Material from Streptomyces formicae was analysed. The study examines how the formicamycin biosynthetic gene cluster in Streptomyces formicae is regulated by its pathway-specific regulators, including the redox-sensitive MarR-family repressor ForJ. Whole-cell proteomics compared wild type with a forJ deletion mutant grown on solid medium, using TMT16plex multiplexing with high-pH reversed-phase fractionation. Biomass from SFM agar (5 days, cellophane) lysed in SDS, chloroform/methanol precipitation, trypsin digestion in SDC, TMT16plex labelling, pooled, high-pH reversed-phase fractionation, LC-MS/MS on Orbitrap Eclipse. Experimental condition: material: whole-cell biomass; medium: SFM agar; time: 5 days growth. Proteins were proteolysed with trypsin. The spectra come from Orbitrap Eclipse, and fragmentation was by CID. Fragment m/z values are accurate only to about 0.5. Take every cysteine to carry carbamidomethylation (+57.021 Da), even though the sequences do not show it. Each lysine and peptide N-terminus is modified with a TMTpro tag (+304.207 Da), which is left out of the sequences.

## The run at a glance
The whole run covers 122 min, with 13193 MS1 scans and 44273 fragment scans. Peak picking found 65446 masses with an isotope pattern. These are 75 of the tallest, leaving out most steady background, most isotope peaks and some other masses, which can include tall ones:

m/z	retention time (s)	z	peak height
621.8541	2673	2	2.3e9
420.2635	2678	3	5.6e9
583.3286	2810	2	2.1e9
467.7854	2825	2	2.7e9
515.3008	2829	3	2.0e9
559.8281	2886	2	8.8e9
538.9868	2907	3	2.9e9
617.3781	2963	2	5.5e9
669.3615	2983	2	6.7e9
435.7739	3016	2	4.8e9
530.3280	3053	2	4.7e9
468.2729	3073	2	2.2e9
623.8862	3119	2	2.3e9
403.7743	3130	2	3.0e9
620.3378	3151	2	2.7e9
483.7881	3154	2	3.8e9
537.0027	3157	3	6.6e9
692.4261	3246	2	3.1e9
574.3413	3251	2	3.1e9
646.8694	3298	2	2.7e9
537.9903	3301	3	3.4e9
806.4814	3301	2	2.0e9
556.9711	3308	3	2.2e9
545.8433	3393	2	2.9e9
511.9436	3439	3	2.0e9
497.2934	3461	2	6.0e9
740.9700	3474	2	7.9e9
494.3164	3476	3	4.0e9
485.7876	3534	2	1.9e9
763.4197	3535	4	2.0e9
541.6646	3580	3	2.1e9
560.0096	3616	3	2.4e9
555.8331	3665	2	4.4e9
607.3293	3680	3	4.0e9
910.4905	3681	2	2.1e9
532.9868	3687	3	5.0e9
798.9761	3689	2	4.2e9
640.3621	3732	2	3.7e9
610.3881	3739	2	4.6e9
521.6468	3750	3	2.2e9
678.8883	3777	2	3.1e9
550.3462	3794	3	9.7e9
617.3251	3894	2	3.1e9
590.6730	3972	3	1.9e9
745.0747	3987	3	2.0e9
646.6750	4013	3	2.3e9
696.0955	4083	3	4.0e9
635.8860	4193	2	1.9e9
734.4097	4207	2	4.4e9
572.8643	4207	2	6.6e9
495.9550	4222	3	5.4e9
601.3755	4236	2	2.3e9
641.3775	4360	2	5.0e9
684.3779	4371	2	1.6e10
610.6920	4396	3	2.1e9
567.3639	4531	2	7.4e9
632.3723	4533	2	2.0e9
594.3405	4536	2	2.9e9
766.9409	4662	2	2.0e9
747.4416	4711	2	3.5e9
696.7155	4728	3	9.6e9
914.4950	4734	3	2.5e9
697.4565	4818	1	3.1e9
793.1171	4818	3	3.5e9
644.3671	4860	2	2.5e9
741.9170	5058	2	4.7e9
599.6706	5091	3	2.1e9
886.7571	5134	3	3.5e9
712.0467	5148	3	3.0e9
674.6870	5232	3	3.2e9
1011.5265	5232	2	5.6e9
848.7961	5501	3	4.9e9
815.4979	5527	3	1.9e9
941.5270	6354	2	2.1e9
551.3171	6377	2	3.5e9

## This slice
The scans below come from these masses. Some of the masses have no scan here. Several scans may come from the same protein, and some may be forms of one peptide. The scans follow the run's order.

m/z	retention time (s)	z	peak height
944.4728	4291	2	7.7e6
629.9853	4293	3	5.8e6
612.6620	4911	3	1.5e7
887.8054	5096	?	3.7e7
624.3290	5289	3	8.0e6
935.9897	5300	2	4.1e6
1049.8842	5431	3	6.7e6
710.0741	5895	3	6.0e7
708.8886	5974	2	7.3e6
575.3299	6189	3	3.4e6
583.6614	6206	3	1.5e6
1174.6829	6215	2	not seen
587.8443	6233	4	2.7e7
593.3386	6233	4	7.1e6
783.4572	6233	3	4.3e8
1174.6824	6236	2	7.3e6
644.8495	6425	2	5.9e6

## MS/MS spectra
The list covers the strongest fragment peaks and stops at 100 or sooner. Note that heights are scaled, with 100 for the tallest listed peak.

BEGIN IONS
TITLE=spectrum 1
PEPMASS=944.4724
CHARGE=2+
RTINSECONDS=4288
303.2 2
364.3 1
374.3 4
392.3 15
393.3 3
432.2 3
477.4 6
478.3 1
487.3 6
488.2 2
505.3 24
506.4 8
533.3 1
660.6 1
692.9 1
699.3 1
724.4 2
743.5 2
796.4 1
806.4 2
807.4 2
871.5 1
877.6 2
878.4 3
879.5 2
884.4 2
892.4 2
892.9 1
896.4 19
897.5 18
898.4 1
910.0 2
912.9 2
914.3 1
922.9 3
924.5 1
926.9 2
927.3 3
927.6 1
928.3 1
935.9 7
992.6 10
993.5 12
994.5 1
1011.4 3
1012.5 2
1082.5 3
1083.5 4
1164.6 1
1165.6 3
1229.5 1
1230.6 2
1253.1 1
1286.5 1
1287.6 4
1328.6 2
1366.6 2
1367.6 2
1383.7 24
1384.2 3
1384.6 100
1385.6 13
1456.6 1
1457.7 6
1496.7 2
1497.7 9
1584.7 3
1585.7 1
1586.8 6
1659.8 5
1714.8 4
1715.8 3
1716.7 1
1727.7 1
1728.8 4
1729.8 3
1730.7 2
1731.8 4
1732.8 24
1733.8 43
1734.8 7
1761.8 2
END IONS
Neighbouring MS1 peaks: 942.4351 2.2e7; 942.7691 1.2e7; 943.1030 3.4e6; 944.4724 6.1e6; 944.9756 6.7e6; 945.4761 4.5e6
Top candidate: SIPGFADTAYEEGAR
Confidence: 0.99
Protein: Hydrolase, alpha/beta hydrolase fold family (KY5_5539, A0A291QGA2)
What each peak is:
  303.2 y_3
  392.3 b_1
  393.3 b_1+i
  432.2 y_4
  477.4 a_2
  487.3 b_2-18
  488.2 b_2-18+i
  505.3 b_2
  724.4 y_6
  806.4 b_5
  878.4 y_8-18
  879.5 y_8-18+i
  896.4 y_8
  992.6 b_7
  993.5 y_9-18
  1011.4 y_9
  1082.5 y_10
  1366.6 y_13-17
  1367.6 y_13-17+i
  1383.7 y_13

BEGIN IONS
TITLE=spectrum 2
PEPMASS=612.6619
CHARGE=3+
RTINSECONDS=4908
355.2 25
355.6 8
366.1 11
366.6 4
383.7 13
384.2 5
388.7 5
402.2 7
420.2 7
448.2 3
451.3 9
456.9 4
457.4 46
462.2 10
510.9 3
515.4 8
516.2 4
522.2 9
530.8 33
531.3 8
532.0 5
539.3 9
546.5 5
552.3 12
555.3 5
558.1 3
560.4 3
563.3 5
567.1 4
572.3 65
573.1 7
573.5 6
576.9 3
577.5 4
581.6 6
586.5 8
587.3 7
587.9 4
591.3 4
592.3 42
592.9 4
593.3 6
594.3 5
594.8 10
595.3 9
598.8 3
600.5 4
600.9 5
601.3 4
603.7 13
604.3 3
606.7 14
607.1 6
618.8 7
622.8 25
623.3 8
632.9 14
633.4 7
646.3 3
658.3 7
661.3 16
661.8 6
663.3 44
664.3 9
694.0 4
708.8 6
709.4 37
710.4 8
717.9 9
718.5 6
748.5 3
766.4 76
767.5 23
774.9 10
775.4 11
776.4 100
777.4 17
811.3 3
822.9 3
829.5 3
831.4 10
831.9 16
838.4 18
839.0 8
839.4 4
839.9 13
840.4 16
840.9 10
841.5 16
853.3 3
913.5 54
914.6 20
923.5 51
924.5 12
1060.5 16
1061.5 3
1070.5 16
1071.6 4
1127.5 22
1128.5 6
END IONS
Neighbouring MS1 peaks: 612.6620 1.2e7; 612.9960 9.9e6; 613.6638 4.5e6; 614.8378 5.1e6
Top candidate: DGDALFFGHGLNIR
Confidence: 0.99
Protein: Ketol-acid reductoisomerase (NADP(+)) (ilvC, A0ABY3WLM2)
What each peak is:
  383.7 y_7(2+)
  402.2 y_3
  420.2 b_1
  457.4 y_8(2+)
  515.4 y_4
  530.8 y_9(2+)
  572.3 y_5
  592.3 b_3
  606.7 prec-18(3+)
  622.8 y_11(2+)
  632.9 b_9(2+)
  661.3 b_10(2+)
  663.3 b_4
  664.3 b_4+i
  709.4 y_6
  710.4 y_6+i
  717.9 b_11(2+)
  766.4 y_7
  767.5 y_7+i
  774.9 b_12(2+)
  776.4 b_5
  777.4 b_5+i
  831.9 b_13(2+)
  913.5 y_8
  914.6 y_8+i
  923.5 b_6
  924.5 b_6+i
  1060.5 y_9
  1061.5 y_9+i
  1070.5 b_7
  1071.6 b_7+i
  1127.5 b_8
  1128.5 b_8+i

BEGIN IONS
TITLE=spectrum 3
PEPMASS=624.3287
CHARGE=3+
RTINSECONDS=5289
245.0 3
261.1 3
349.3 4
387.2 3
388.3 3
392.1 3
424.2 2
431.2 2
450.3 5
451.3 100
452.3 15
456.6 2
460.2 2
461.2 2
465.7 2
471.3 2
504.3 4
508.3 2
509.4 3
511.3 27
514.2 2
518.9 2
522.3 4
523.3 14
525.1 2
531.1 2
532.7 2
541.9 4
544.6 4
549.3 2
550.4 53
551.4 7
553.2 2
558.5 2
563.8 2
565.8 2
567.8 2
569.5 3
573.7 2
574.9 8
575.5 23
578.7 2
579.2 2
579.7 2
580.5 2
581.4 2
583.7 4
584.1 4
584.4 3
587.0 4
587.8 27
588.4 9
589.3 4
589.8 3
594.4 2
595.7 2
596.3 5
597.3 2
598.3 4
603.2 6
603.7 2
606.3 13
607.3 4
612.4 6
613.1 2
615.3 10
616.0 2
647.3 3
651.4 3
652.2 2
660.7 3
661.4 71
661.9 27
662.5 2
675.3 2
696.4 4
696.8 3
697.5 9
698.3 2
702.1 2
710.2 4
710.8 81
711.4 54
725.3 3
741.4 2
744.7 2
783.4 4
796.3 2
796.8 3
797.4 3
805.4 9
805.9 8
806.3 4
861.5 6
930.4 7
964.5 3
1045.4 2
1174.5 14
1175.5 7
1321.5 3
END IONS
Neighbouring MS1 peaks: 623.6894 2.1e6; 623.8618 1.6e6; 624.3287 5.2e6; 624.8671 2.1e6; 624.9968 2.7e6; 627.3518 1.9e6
Top candidate: FDESFDEFVK
Confidence: 0.99
Protein: ESAT-6-like protein (KY5_4649, A0A291QDU2)
What each peak is:
  451.3 y_1
  523.3 b_6(2+)
  550.4 y_2
  551.4 y_2+i
  587.8 b_7(2+)
  588.4 y_7(2+)
  661.4 b_8(2+)
  696.4 b_3
  697.5 y_3
  698.3 y_3+i
  710.8 b_9(2+) or y_9(2+)
  783.4 b_4
  930.4 b_5
  1174.5 b_7
  1321.5 b_8

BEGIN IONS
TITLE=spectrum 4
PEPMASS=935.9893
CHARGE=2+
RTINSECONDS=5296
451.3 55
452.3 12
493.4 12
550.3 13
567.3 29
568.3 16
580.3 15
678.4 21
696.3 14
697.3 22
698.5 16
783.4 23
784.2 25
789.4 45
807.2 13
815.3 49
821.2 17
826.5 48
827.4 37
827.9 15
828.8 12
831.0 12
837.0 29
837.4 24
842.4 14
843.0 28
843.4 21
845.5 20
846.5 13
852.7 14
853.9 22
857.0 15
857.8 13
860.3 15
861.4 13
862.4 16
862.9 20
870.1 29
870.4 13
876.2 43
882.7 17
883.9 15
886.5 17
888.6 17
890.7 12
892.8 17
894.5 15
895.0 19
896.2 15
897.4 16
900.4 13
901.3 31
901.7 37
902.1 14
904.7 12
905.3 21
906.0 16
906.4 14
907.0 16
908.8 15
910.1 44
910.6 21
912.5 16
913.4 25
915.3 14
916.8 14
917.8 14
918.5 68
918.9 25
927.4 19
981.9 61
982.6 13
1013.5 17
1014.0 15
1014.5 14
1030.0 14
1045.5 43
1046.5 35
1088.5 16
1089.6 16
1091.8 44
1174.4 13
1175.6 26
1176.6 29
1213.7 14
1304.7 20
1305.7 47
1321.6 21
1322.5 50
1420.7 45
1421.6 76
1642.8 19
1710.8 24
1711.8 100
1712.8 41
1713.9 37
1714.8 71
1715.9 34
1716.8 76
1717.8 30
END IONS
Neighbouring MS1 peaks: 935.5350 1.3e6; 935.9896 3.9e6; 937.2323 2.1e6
Same neutral mass as scan 3, at another charge and at about the same time. Recurring here: scan 3's b_3, b_4, b_7, b_8, y_1, y_2 and y_3.
Top candidate: FDESFDEFVK
Confidence: 0.90
Protein: ESAT-6-like protein (KY5_4649, A0A291QDU2)
What each peak is:
  451.3 y_1
  550.3 y_2
  567.3 b_2
  678.4 b_3-18
  696.3 b_3
  697.3 y_3
  783.4 b_4
  826.5 y_4
  912.5 b_5-18
  1045.5 b_6
  1046.5 b_6+i
  1088.5 y_6
  1174.4 b_7
  1175.6 y_7
  1304.7 y_8
  1321.6 b_8
  1420.7 b_9

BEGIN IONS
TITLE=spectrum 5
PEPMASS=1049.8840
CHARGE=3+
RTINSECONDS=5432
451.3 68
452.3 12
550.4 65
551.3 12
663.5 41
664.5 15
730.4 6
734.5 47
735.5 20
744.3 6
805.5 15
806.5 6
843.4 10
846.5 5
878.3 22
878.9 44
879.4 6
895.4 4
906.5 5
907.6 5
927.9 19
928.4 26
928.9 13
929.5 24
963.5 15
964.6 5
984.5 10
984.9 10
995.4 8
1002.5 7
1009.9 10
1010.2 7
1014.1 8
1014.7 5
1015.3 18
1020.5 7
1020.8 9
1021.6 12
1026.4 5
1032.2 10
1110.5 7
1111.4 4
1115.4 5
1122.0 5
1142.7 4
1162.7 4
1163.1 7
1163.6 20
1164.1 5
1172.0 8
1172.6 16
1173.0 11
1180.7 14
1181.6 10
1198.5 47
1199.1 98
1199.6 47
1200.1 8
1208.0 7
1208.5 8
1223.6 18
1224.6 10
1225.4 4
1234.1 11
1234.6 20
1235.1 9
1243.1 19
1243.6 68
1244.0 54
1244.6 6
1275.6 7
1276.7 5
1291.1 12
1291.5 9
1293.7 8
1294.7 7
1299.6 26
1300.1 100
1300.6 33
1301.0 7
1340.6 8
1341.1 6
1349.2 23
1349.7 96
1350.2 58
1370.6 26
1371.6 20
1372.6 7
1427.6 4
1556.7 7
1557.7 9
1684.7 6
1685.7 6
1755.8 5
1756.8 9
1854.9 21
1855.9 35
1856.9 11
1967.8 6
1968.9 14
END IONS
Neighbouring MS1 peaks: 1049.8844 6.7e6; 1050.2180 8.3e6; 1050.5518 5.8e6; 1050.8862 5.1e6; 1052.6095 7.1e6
Top candidate: TEETETDLFGEQAVLCGGTAALVK
Confidence: 0.99
Protein: Ketol-acid reductoisomerase (NADP(+)) (ilvC, A0ABY3WLM2)
What each peak is:
  451.3 y_1
  452.3 y_1+i
  550.4 y_2
  551.3 y_2+i
  663.5 y_3
  664.5 y_3+i
  734.5 y_4
  735.5 y_4+i
  805.5 y_5
  806.5 y_5+i
  843.4 b_12(2+)
  878.9 b_13(2+)
  906.5 y_6
  928.4 b_14(2+)
  963.5 y_16(2+) or y_7
  984.5 b_15(2+)
  995.4 b_6
  1002.5 y_8-18
  1110.5 b_7
  1111.4 b_7+i
  1162.7 y_9-18
  1163.1 b_19-18(2+)
  1172.6 b_19(2+)
  1180.7 y_9
  1181.6 y_9+i
  1198.5 b_20-18(2+)
  1223.6 b_8
  1224.6 b_8+i
  1243.6 b_21(2+)
  1291.1 b_22-18(2+) or b_22-17(2+)
  1293.7 y_10
  1294.7 y_10+i
  1300.1 b_22(2+)
  1349.2 b_23(2+)
  1370.6 b_9
  1427.6 b_10
  1556.7 b_11
  1684.7 b_12
  1685.7 b_12+i
  1755.8 b_13
  1854.9 b_14

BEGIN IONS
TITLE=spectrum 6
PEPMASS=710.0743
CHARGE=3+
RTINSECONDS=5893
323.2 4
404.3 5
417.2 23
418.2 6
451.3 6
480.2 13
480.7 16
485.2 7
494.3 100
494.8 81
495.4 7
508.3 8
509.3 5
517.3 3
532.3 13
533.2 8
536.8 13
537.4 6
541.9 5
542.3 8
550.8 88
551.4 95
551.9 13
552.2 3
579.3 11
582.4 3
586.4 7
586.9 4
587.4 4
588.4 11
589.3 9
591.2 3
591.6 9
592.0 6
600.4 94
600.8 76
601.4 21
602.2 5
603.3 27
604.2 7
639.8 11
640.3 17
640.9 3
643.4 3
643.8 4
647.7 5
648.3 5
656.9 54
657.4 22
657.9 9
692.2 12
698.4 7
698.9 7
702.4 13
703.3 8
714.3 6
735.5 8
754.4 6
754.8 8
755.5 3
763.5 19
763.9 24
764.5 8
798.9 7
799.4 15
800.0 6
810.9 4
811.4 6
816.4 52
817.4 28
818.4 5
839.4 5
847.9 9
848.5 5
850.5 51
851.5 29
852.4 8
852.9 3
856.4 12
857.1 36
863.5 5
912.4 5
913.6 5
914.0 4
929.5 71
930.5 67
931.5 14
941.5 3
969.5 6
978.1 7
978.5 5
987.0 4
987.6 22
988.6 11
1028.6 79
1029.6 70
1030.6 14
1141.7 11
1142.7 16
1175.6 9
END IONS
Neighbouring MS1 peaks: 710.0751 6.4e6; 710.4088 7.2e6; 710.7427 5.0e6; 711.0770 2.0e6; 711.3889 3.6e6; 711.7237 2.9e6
Top candidate: VIAFDHLVLNVADIER
Confidence: 0.99
Protein: VOC domain-containing protein (KY5_7625, A0A291QMF4)
What each peak is:
  404.3 b_1
  417.2 y_3
  418.2 y_3+i
  494.3 b_6(2+)
  517.3 b_2
  532.3 y_4
  550.8 b_7(2+)
  588.4 b_3
  600.4 b_8(2+)
  603.3 y_5
  604.2 y_5+i
  640.3 y_11(2+)
  656.9 b_9(2+)
  702.4 y_6
  735.5 b_4
  763.9 b_11(2+)
  799.4 y_7-17 or b_12(2+)
  816.4 y_7
  817.4 y_7+i
  850.5 b_5
  851.5 b_5+i
  856.4 b_13(2+)
  929.5 y_8
  969.5 b_6-18
  987.6 b_6
  988.6 b_6+i
  1028.6 y_9
  1141.7 y_10

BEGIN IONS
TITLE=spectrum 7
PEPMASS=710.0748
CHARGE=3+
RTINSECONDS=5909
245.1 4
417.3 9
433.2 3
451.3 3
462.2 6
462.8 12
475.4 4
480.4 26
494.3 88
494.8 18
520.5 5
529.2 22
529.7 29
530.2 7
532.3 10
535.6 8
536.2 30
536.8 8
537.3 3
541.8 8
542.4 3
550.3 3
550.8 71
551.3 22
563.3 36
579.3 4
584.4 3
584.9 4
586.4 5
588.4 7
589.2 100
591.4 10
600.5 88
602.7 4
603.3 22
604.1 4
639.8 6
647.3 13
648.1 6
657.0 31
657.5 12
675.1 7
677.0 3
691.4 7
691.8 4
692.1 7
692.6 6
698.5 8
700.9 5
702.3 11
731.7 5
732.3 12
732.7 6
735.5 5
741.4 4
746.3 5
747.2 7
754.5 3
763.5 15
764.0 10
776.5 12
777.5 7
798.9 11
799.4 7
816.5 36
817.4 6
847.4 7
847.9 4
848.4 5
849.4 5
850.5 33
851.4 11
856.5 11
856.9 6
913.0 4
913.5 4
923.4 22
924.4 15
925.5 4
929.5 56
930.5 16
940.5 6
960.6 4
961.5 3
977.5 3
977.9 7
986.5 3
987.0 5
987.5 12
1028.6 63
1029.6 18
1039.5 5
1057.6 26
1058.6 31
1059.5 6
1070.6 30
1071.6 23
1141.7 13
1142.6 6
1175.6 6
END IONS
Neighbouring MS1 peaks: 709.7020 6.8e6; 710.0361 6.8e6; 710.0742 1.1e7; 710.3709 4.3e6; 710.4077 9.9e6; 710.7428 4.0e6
Same precursor as scan 6 and at about the same time. The peaks in common include that scan's y_4, y_5, y_6, y_7, y_8, y_9, y_10 and y_11(2+).
Top candidate: VIAFDHLVLNVADIER
Confidence: 0.99
Protein: VOC domain-containing protein (KY5_7625, A0A291QMF4)
What each peak is:
  417.3 y_3
  494.3 b_6(2+)
  532.3 y_4
  550.8 b_7(2+)
  588.4 b_3
  591.4 b_8-18(2+)
  600.5 b_8(2+)
  603.3 y_5
  604.1 y_5+i
  639.8 y_11(2+)
  657.0 b_9(2+)
  702.3 y_6
  735.5 b_4
  763.5 b_11(2+)
  798.9 b_12(2+)
  816.5 y_7
  817.4 y_7+i
  850.5 b_5
  851.4 b_5+i
  856.5 b_13(2+)
  913.0 b_14(2+)
  929.5 y_8
  930.5 y_8+i
  977.5 b_15(2+)
  987.5 b_6
  1028.6 y_9
  1029.6 y_9+i
  1141.7 y_10
  1142.6 y_10+i

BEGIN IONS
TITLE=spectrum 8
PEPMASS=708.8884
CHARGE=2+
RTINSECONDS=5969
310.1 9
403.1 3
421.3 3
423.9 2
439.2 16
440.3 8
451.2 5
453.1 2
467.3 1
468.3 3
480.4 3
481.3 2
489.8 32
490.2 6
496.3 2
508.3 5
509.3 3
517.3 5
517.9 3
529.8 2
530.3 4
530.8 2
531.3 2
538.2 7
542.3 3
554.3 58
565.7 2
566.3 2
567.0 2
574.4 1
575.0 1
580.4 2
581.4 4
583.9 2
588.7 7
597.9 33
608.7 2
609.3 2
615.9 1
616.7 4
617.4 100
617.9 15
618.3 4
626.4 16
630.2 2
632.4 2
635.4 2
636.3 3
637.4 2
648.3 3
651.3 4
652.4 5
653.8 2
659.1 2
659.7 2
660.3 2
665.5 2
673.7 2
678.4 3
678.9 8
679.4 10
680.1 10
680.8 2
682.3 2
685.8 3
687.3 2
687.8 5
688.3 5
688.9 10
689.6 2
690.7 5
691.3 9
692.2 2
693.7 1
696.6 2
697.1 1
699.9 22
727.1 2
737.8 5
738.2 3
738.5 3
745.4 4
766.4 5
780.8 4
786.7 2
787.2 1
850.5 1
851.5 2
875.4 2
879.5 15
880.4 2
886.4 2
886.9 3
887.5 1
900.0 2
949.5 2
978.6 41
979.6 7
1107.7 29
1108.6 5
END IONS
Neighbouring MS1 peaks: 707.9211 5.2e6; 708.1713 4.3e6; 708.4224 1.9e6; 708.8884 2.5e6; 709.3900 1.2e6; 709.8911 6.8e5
Top candidate: YIANLVESGF
Confidence: 0.99
Protein: ESAT-6-like protein (KY5_4649, A0A291QDU2)
What each peak is:
  310.1 y_3
  421.3 y_4-18
  439.2 y_4
  468.3 b_1
  538.2 y_5
  581.4 b_2
  651.3 y_6
  652.4 b_3
  699.9 prec-18(2+)
  738.5 a_4
  766.4 b_4
  879.5 b_5
  880.4 b_5+i
  978.6 b_6
  979.6 b_6+i
  1107.7 b_7
  1108.6 b_7+i

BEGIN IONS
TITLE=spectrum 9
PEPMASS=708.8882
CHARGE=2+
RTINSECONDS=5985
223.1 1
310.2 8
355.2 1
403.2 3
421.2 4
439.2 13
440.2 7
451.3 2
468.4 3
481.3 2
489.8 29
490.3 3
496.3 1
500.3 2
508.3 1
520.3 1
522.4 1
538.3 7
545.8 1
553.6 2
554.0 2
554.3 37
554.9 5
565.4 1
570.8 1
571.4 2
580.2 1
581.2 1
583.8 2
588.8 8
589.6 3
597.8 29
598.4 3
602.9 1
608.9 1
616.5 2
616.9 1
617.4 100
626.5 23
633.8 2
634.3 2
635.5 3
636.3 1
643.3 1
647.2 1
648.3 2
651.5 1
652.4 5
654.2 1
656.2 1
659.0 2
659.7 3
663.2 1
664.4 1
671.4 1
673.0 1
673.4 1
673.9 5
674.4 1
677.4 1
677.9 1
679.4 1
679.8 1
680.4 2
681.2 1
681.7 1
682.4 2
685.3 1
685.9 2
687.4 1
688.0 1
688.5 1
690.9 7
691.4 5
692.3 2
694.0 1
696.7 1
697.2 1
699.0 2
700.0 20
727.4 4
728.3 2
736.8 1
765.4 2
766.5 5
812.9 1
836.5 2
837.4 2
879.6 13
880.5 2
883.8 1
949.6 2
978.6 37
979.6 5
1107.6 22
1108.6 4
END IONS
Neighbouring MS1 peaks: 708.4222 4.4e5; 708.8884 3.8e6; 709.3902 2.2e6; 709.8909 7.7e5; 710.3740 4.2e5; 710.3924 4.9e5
Same precursor as scan 8 and at about the same time. The peaks in common include scan 8's b_3, b_4, b_5, b_6, b_7, y_3, y_4 and y_5.
Top candidate: YIANLVESGF
Confidence: 0.99
Protein: ESAT-6-like protein (KY5_4649, A0A291QDU2)
What each peak is:
  310.2 y_3
  421.2 y_4-18
  439.2 y_4
  468.4 b_1
  538.3 y_5
  652.4 b_3
  700.0 prec-18(2+)
  765.4 y_7
  766.5 b_4
  836.5 y_8
  879.6 b_5
  880.5 b_5+i
  949.6 y_9
  978.6 b_6
  979.6 b_6+i
  1107.6 b_7
  1108.6 b_7+i

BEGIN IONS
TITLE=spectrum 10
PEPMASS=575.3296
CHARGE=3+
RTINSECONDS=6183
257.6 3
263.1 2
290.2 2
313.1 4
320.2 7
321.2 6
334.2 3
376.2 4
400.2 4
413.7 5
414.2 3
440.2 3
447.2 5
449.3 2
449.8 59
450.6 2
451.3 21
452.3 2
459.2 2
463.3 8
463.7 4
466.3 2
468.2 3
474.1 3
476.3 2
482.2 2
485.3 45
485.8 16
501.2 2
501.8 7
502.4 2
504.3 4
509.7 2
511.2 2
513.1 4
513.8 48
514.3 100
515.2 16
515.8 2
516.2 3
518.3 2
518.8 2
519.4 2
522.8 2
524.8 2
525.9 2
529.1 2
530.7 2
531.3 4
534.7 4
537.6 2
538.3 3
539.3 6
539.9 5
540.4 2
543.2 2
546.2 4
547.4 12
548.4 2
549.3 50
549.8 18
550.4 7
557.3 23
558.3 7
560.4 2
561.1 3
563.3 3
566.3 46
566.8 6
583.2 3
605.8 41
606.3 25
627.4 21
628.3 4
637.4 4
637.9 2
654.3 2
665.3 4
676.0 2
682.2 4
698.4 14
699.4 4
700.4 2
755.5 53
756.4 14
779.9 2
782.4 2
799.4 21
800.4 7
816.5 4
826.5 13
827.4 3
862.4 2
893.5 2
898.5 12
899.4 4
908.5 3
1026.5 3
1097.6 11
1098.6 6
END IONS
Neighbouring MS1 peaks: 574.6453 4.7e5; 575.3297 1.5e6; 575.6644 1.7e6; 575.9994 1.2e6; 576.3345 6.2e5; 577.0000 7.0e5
Top candidate: unidentified

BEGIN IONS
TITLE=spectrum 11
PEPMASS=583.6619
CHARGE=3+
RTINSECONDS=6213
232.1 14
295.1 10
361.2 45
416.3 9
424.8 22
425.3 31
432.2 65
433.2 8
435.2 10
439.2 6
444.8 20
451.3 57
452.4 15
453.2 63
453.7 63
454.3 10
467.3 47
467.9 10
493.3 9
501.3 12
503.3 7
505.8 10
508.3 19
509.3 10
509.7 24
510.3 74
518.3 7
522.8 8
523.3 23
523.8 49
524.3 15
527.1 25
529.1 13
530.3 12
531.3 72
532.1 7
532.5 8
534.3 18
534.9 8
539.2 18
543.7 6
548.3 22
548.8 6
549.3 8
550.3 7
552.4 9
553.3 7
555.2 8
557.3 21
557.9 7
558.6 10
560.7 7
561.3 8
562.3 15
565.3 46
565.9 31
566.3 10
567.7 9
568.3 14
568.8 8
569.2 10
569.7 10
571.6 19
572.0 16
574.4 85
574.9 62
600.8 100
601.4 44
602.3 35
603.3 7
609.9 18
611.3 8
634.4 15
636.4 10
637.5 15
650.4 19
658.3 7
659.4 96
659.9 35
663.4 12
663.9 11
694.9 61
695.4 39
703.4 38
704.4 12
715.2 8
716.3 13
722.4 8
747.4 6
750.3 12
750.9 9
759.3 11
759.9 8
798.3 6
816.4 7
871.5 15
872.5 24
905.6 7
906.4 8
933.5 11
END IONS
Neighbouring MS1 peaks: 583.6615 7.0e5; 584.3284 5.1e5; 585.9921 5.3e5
Top candidate: LEIDGTLTIGAGER
Confidence: 0.90
Could also be: SELLDALTAVAEGR - 0.05
Different peptides fit this precursor.
Protein: Transcriptional regulator, GntR family domain / Aspartate aminotransferase (KY5_3799, A0A291QBF6)
What each peak is (top candidate):
  361.2 y_3
  432.2 y_4
  433.2 y_4+i
  523.8 b_7(2+)
  565.3 b_8-18(2+)
  574.4 b_8(2+)
  659.4 b_10(2+)
  694.9 b_11(2+)
  703.4 y_7
  704.4 y_7+i
  747.4 a_4
  816.4 y_8
  905.6 a_6
  933.5 b_6

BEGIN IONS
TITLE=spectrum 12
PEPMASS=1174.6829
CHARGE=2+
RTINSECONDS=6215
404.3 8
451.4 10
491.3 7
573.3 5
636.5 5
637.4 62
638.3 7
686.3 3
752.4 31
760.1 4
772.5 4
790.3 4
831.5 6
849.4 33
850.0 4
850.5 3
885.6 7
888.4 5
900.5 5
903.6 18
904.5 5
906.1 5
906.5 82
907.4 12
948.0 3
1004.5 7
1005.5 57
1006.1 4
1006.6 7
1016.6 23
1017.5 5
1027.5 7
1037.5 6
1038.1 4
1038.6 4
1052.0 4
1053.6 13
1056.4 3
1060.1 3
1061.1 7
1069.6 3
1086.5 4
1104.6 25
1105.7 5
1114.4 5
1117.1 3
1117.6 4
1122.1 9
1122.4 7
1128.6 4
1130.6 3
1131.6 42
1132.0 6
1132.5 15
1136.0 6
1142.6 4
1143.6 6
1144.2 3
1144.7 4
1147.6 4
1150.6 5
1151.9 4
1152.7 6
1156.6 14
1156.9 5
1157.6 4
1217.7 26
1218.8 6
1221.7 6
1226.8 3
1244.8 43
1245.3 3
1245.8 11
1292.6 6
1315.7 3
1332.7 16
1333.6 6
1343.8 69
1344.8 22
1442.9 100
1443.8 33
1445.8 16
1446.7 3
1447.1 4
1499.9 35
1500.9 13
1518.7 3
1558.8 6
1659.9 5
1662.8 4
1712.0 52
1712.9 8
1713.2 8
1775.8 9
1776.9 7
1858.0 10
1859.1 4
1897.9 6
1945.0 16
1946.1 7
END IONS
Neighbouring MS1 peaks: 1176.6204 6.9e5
Top candidate: VSPTTIIDLVVGPDGEK
Confidence: 0.99
Protein: VOC domain-containing protein (KY5_7625, A0A291QMF4)
What each peak is:
  404.3 b_1
  451.4 y_1
  491.3 b_2
  637.4 y_3
  638.3 y_3+i
  752.4 y_4
  772.5 b_5-18
  790.3 b_5
  831.5 y_5-18
  849.4 y_5
  885.6 b_6-18
  888.4 y_6-18
  903.6 b_6
  904.5 b_6+i
  906.5 y_6
  907.4 y_6+i
  1005.5 y_7
  1016.6 b_7
  1017.5 b_7+i
  1104.6 y_8
  1105.7 y_8+i
  1131.6 b_8
  1217.7 y_9
  1218.8 y_9+i
  1226.8 b_9-18
  1244.8 b_9
  1315.7 y_10-17
  1332.7 y_10
  1333.6 y_10+i
  1343.8 b_10
  1344.8 b_10+i
  1442.9 b_11
  1443.8 b_11+i
  1445.8 y_11
  1446.7 y_11+i
  1499.9 b_12
  1500.9 b_12+i
  1558.8 y_12
  1659.9 y_13
  1712.0 b_14
  1712.9 b_14+i
  1858.0 y_15
  1859.1 y_15+i
  1897.9 b_16
  1945.0 y_16
  1946.1 y_16+i

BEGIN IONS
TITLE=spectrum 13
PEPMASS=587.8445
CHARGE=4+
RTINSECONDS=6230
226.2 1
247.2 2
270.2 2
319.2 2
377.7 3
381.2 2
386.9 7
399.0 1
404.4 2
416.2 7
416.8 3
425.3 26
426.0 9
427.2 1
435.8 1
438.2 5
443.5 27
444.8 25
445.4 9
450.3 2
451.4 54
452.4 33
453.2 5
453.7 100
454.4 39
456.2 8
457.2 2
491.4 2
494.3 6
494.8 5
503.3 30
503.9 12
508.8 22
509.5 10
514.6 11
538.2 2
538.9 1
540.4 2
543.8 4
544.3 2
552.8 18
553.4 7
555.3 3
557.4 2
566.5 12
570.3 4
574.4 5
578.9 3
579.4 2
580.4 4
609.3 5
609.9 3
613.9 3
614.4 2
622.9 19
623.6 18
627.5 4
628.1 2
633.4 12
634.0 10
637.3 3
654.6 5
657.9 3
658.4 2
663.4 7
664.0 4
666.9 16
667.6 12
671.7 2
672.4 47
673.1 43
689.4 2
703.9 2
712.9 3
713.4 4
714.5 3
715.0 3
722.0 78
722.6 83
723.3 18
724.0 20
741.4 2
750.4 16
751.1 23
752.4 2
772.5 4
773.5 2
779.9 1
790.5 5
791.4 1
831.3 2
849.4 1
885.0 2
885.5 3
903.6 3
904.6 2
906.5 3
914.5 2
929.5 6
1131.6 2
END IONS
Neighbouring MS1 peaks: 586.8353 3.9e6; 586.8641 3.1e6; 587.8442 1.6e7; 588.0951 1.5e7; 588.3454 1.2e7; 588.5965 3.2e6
The same neutral mass as scan 12, in a different charge state and at about the same time. Recurring here: that scan's b_5, b_6, y_1, y_3 and y_6.
Top candidate: VSPTTIIDLVVGPDGEK
Confidence: 0.99
Protein: VOC domain-containing protein (KY5_7625, A0A291QMF4)
What each peak is:
  425.3 y_5(2+)
  451.4 y_1
  453.7 y_6(2+)
  503.3 y_7(2+)
  508.8 b_7(2+)
  552.8 y_8(2+)
  566.5 b_8(2+)
  570.3 b_3-18
  580.4 y_2
  609.3 y_9(2+)
  622.9 b_9(2+)
  637.3 y_3
  666.9 y_10(2+)
  672.4 b_10(2+)
  722.0 b_11(2+)
  750.4 b_12(2+)
  772.5 b_5-18
  773.5 b_5-18+i
  790.5 b_5
  791.4 b_5+i
  885.0 b_15(2+)
  903.6 b_6
  904.6 b_6+i
  906.5 y_6
  929.5 y_15(2+)

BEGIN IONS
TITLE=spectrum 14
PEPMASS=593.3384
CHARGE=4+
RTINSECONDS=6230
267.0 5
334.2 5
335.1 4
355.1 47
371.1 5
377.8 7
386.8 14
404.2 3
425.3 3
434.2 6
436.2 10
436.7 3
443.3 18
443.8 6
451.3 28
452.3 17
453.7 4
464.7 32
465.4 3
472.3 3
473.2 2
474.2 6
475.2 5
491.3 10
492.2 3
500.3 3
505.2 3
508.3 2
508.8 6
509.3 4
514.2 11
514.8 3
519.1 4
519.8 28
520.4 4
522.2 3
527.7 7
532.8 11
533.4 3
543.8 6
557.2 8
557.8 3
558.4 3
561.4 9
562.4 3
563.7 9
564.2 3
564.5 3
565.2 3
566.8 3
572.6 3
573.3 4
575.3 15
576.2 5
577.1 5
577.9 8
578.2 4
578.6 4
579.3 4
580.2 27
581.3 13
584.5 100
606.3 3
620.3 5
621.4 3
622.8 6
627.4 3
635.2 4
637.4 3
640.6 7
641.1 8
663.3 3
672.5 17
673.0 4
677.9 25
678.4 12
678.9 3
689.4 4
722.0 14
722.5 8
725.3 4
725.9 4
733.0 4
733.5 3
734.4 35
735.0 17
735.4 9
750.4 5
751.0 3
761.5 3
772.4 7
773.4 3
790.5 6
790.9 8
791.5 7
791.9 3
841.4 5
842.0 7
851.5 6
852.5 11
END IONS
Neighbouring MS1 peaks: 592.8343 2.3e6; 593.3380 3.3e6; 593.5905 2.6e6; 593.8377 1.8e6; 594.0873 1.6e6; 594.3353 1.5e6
Relative to scan 12, the neutral mass is about 21.97 Da heavier. Recurring here: scan 12's b_1, b_2, b_5, y_1 and y_3.
Top candidate: VSPTTIIDLVVGPDGEK plus a sodium ion in place of a proton (+21.982 Da), site not determined
Confidence: 0.90
Protein: VOC domain-containing protein (KY5_7625, A0A291QMF4)
What each peak is:
  404.2 b_1
  436.2 y_5(2+)
  451.3 y_1
  464.7 y_6(2+)
  491.3 b_2
  492.2 b_2+i
  514.2 y_7(2+)
  563.7 y_8(2+)
  580.2 y_2
  581.3 y_2+i
  637.4 y_3
  672.5 b_10(2+)
  677.9 y_10(2+)
  689.4 b_4
  722.0 b_11(2+)
  734.4 y_11(2+)
  790.5 b_5

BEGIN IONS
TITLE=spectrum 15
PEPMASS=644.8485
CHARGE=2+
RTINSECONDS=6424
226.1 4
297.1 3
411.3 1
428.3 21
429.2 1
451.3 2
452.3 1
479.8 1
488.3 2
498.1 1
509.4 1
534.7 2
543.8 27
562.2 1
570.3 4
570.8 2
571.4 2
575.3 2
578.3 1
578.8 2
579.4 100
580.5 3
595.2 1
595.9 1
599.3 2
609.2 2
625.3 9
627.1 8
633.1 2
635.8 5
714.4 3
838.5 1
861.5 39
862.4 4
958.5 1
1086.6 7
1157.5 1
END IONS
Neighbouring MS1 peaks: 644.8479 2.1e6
Top candidate: FFDFPQAL
Confidence: 0.99
Protein: FAD-linked oxidoreductase family (KY5_3818, A0A291QBF2)
What each peak is:
  428.3 y_4
  429.2 y_4+i
  575.3 y_5
  599.3 b_2
  635.8 prec-18(2+)
  714.4 b_3
  861.5 b_4
  862.4 b_4+i
  958.5 b_5
  1086.6 b_6

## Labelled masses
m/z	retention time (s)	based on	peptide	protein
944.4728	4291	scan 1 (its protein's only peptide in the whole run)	SIPGFADTAYEEGAR	Hydrolase, alpha/beta hydrolase fold family (A0A291QGA2) (rests on one peptide)
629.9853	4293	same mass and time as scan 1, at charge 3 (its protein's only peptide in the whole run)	SIPGFADTAYEEGAR	Hydrolase, alpha/beta hydrolase fold family (A0A291QGA2) (rests on one peptide)
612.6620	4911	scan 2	DGDALFFGHGLNIR	ilvC
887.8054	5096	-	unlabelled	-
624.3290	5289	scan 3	FDESFDEFVK	ESAT-6-like protein (A0A291QDU2)
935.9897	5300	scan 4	FDESFDEFVK	ESAT-6-like protein (A0A291QDU2)
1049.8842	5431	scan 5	TEETETDLFGEQAVLCGGTAALVK	ilvC
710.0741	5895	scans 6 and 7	VIAFDHLVLNVADIER	VOC domain-containing protein (A0A291QMF4)
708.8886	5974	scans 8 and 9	YIANLVESGF	ESAT-6-like protein (A0A291QDU2)
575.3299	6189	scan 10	unlabelled	-
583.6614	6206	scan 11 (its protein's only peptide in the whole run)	LEIDGTLTIGAGER	Transcriptional regulator, GntR family domain / Aspartate aminotransferase (A0A291QBF6) (rests on one peptide)
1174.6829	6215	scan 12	VSPTTIIDLVVGPDGEK	VOC domain-containing protein (A0A291QMF4)
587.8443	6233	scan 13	VSPTTIIDLVVGPDGEK	VOC domain-containing protein (A0A291QMF4)
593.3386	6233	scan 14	VSPTTIIDLVVGPDGEK with a sodium ion in place of a proton (+21.982 Da); the site is not settled	VOC domain-containing protein (A0A291QMF4)
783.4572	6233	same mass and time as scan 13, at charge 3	VSPTTIIDLVVGPDGEK	VOC domain-containing protein (A0A291QMF4)
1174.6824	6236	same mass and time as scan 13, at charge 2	VSPTTIIDLVVGPDGEK	VOC domain-containing protein (A0A291QMF4)
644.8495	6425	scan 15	FFDFPQAL	FAD-linked oxidoreductase family (A0A291QBF2)

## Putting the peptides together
- Scans 2 and 5: 2 peptides of Ketol-acid reductoisomerase (NADP(+)) (ilvC, A0ABY3WLM2). These scans cover residues 100-113 and 185-208 of its 333 residues.
- Scans 3, 4, 8 and 9: 2 peptides of ESAT-6-like protein (KY5_4649, A0A291QDU2). These scans cover residues 36-45 and 54-63 of its 99 residues.
- Scans 6, 7, 12, 13 and 14: 2 peptides of VOC domain-containing protein (KY5_7625, A0A291QMF4). These scans cover residues 3-18 and 49-65 of its 129 residues.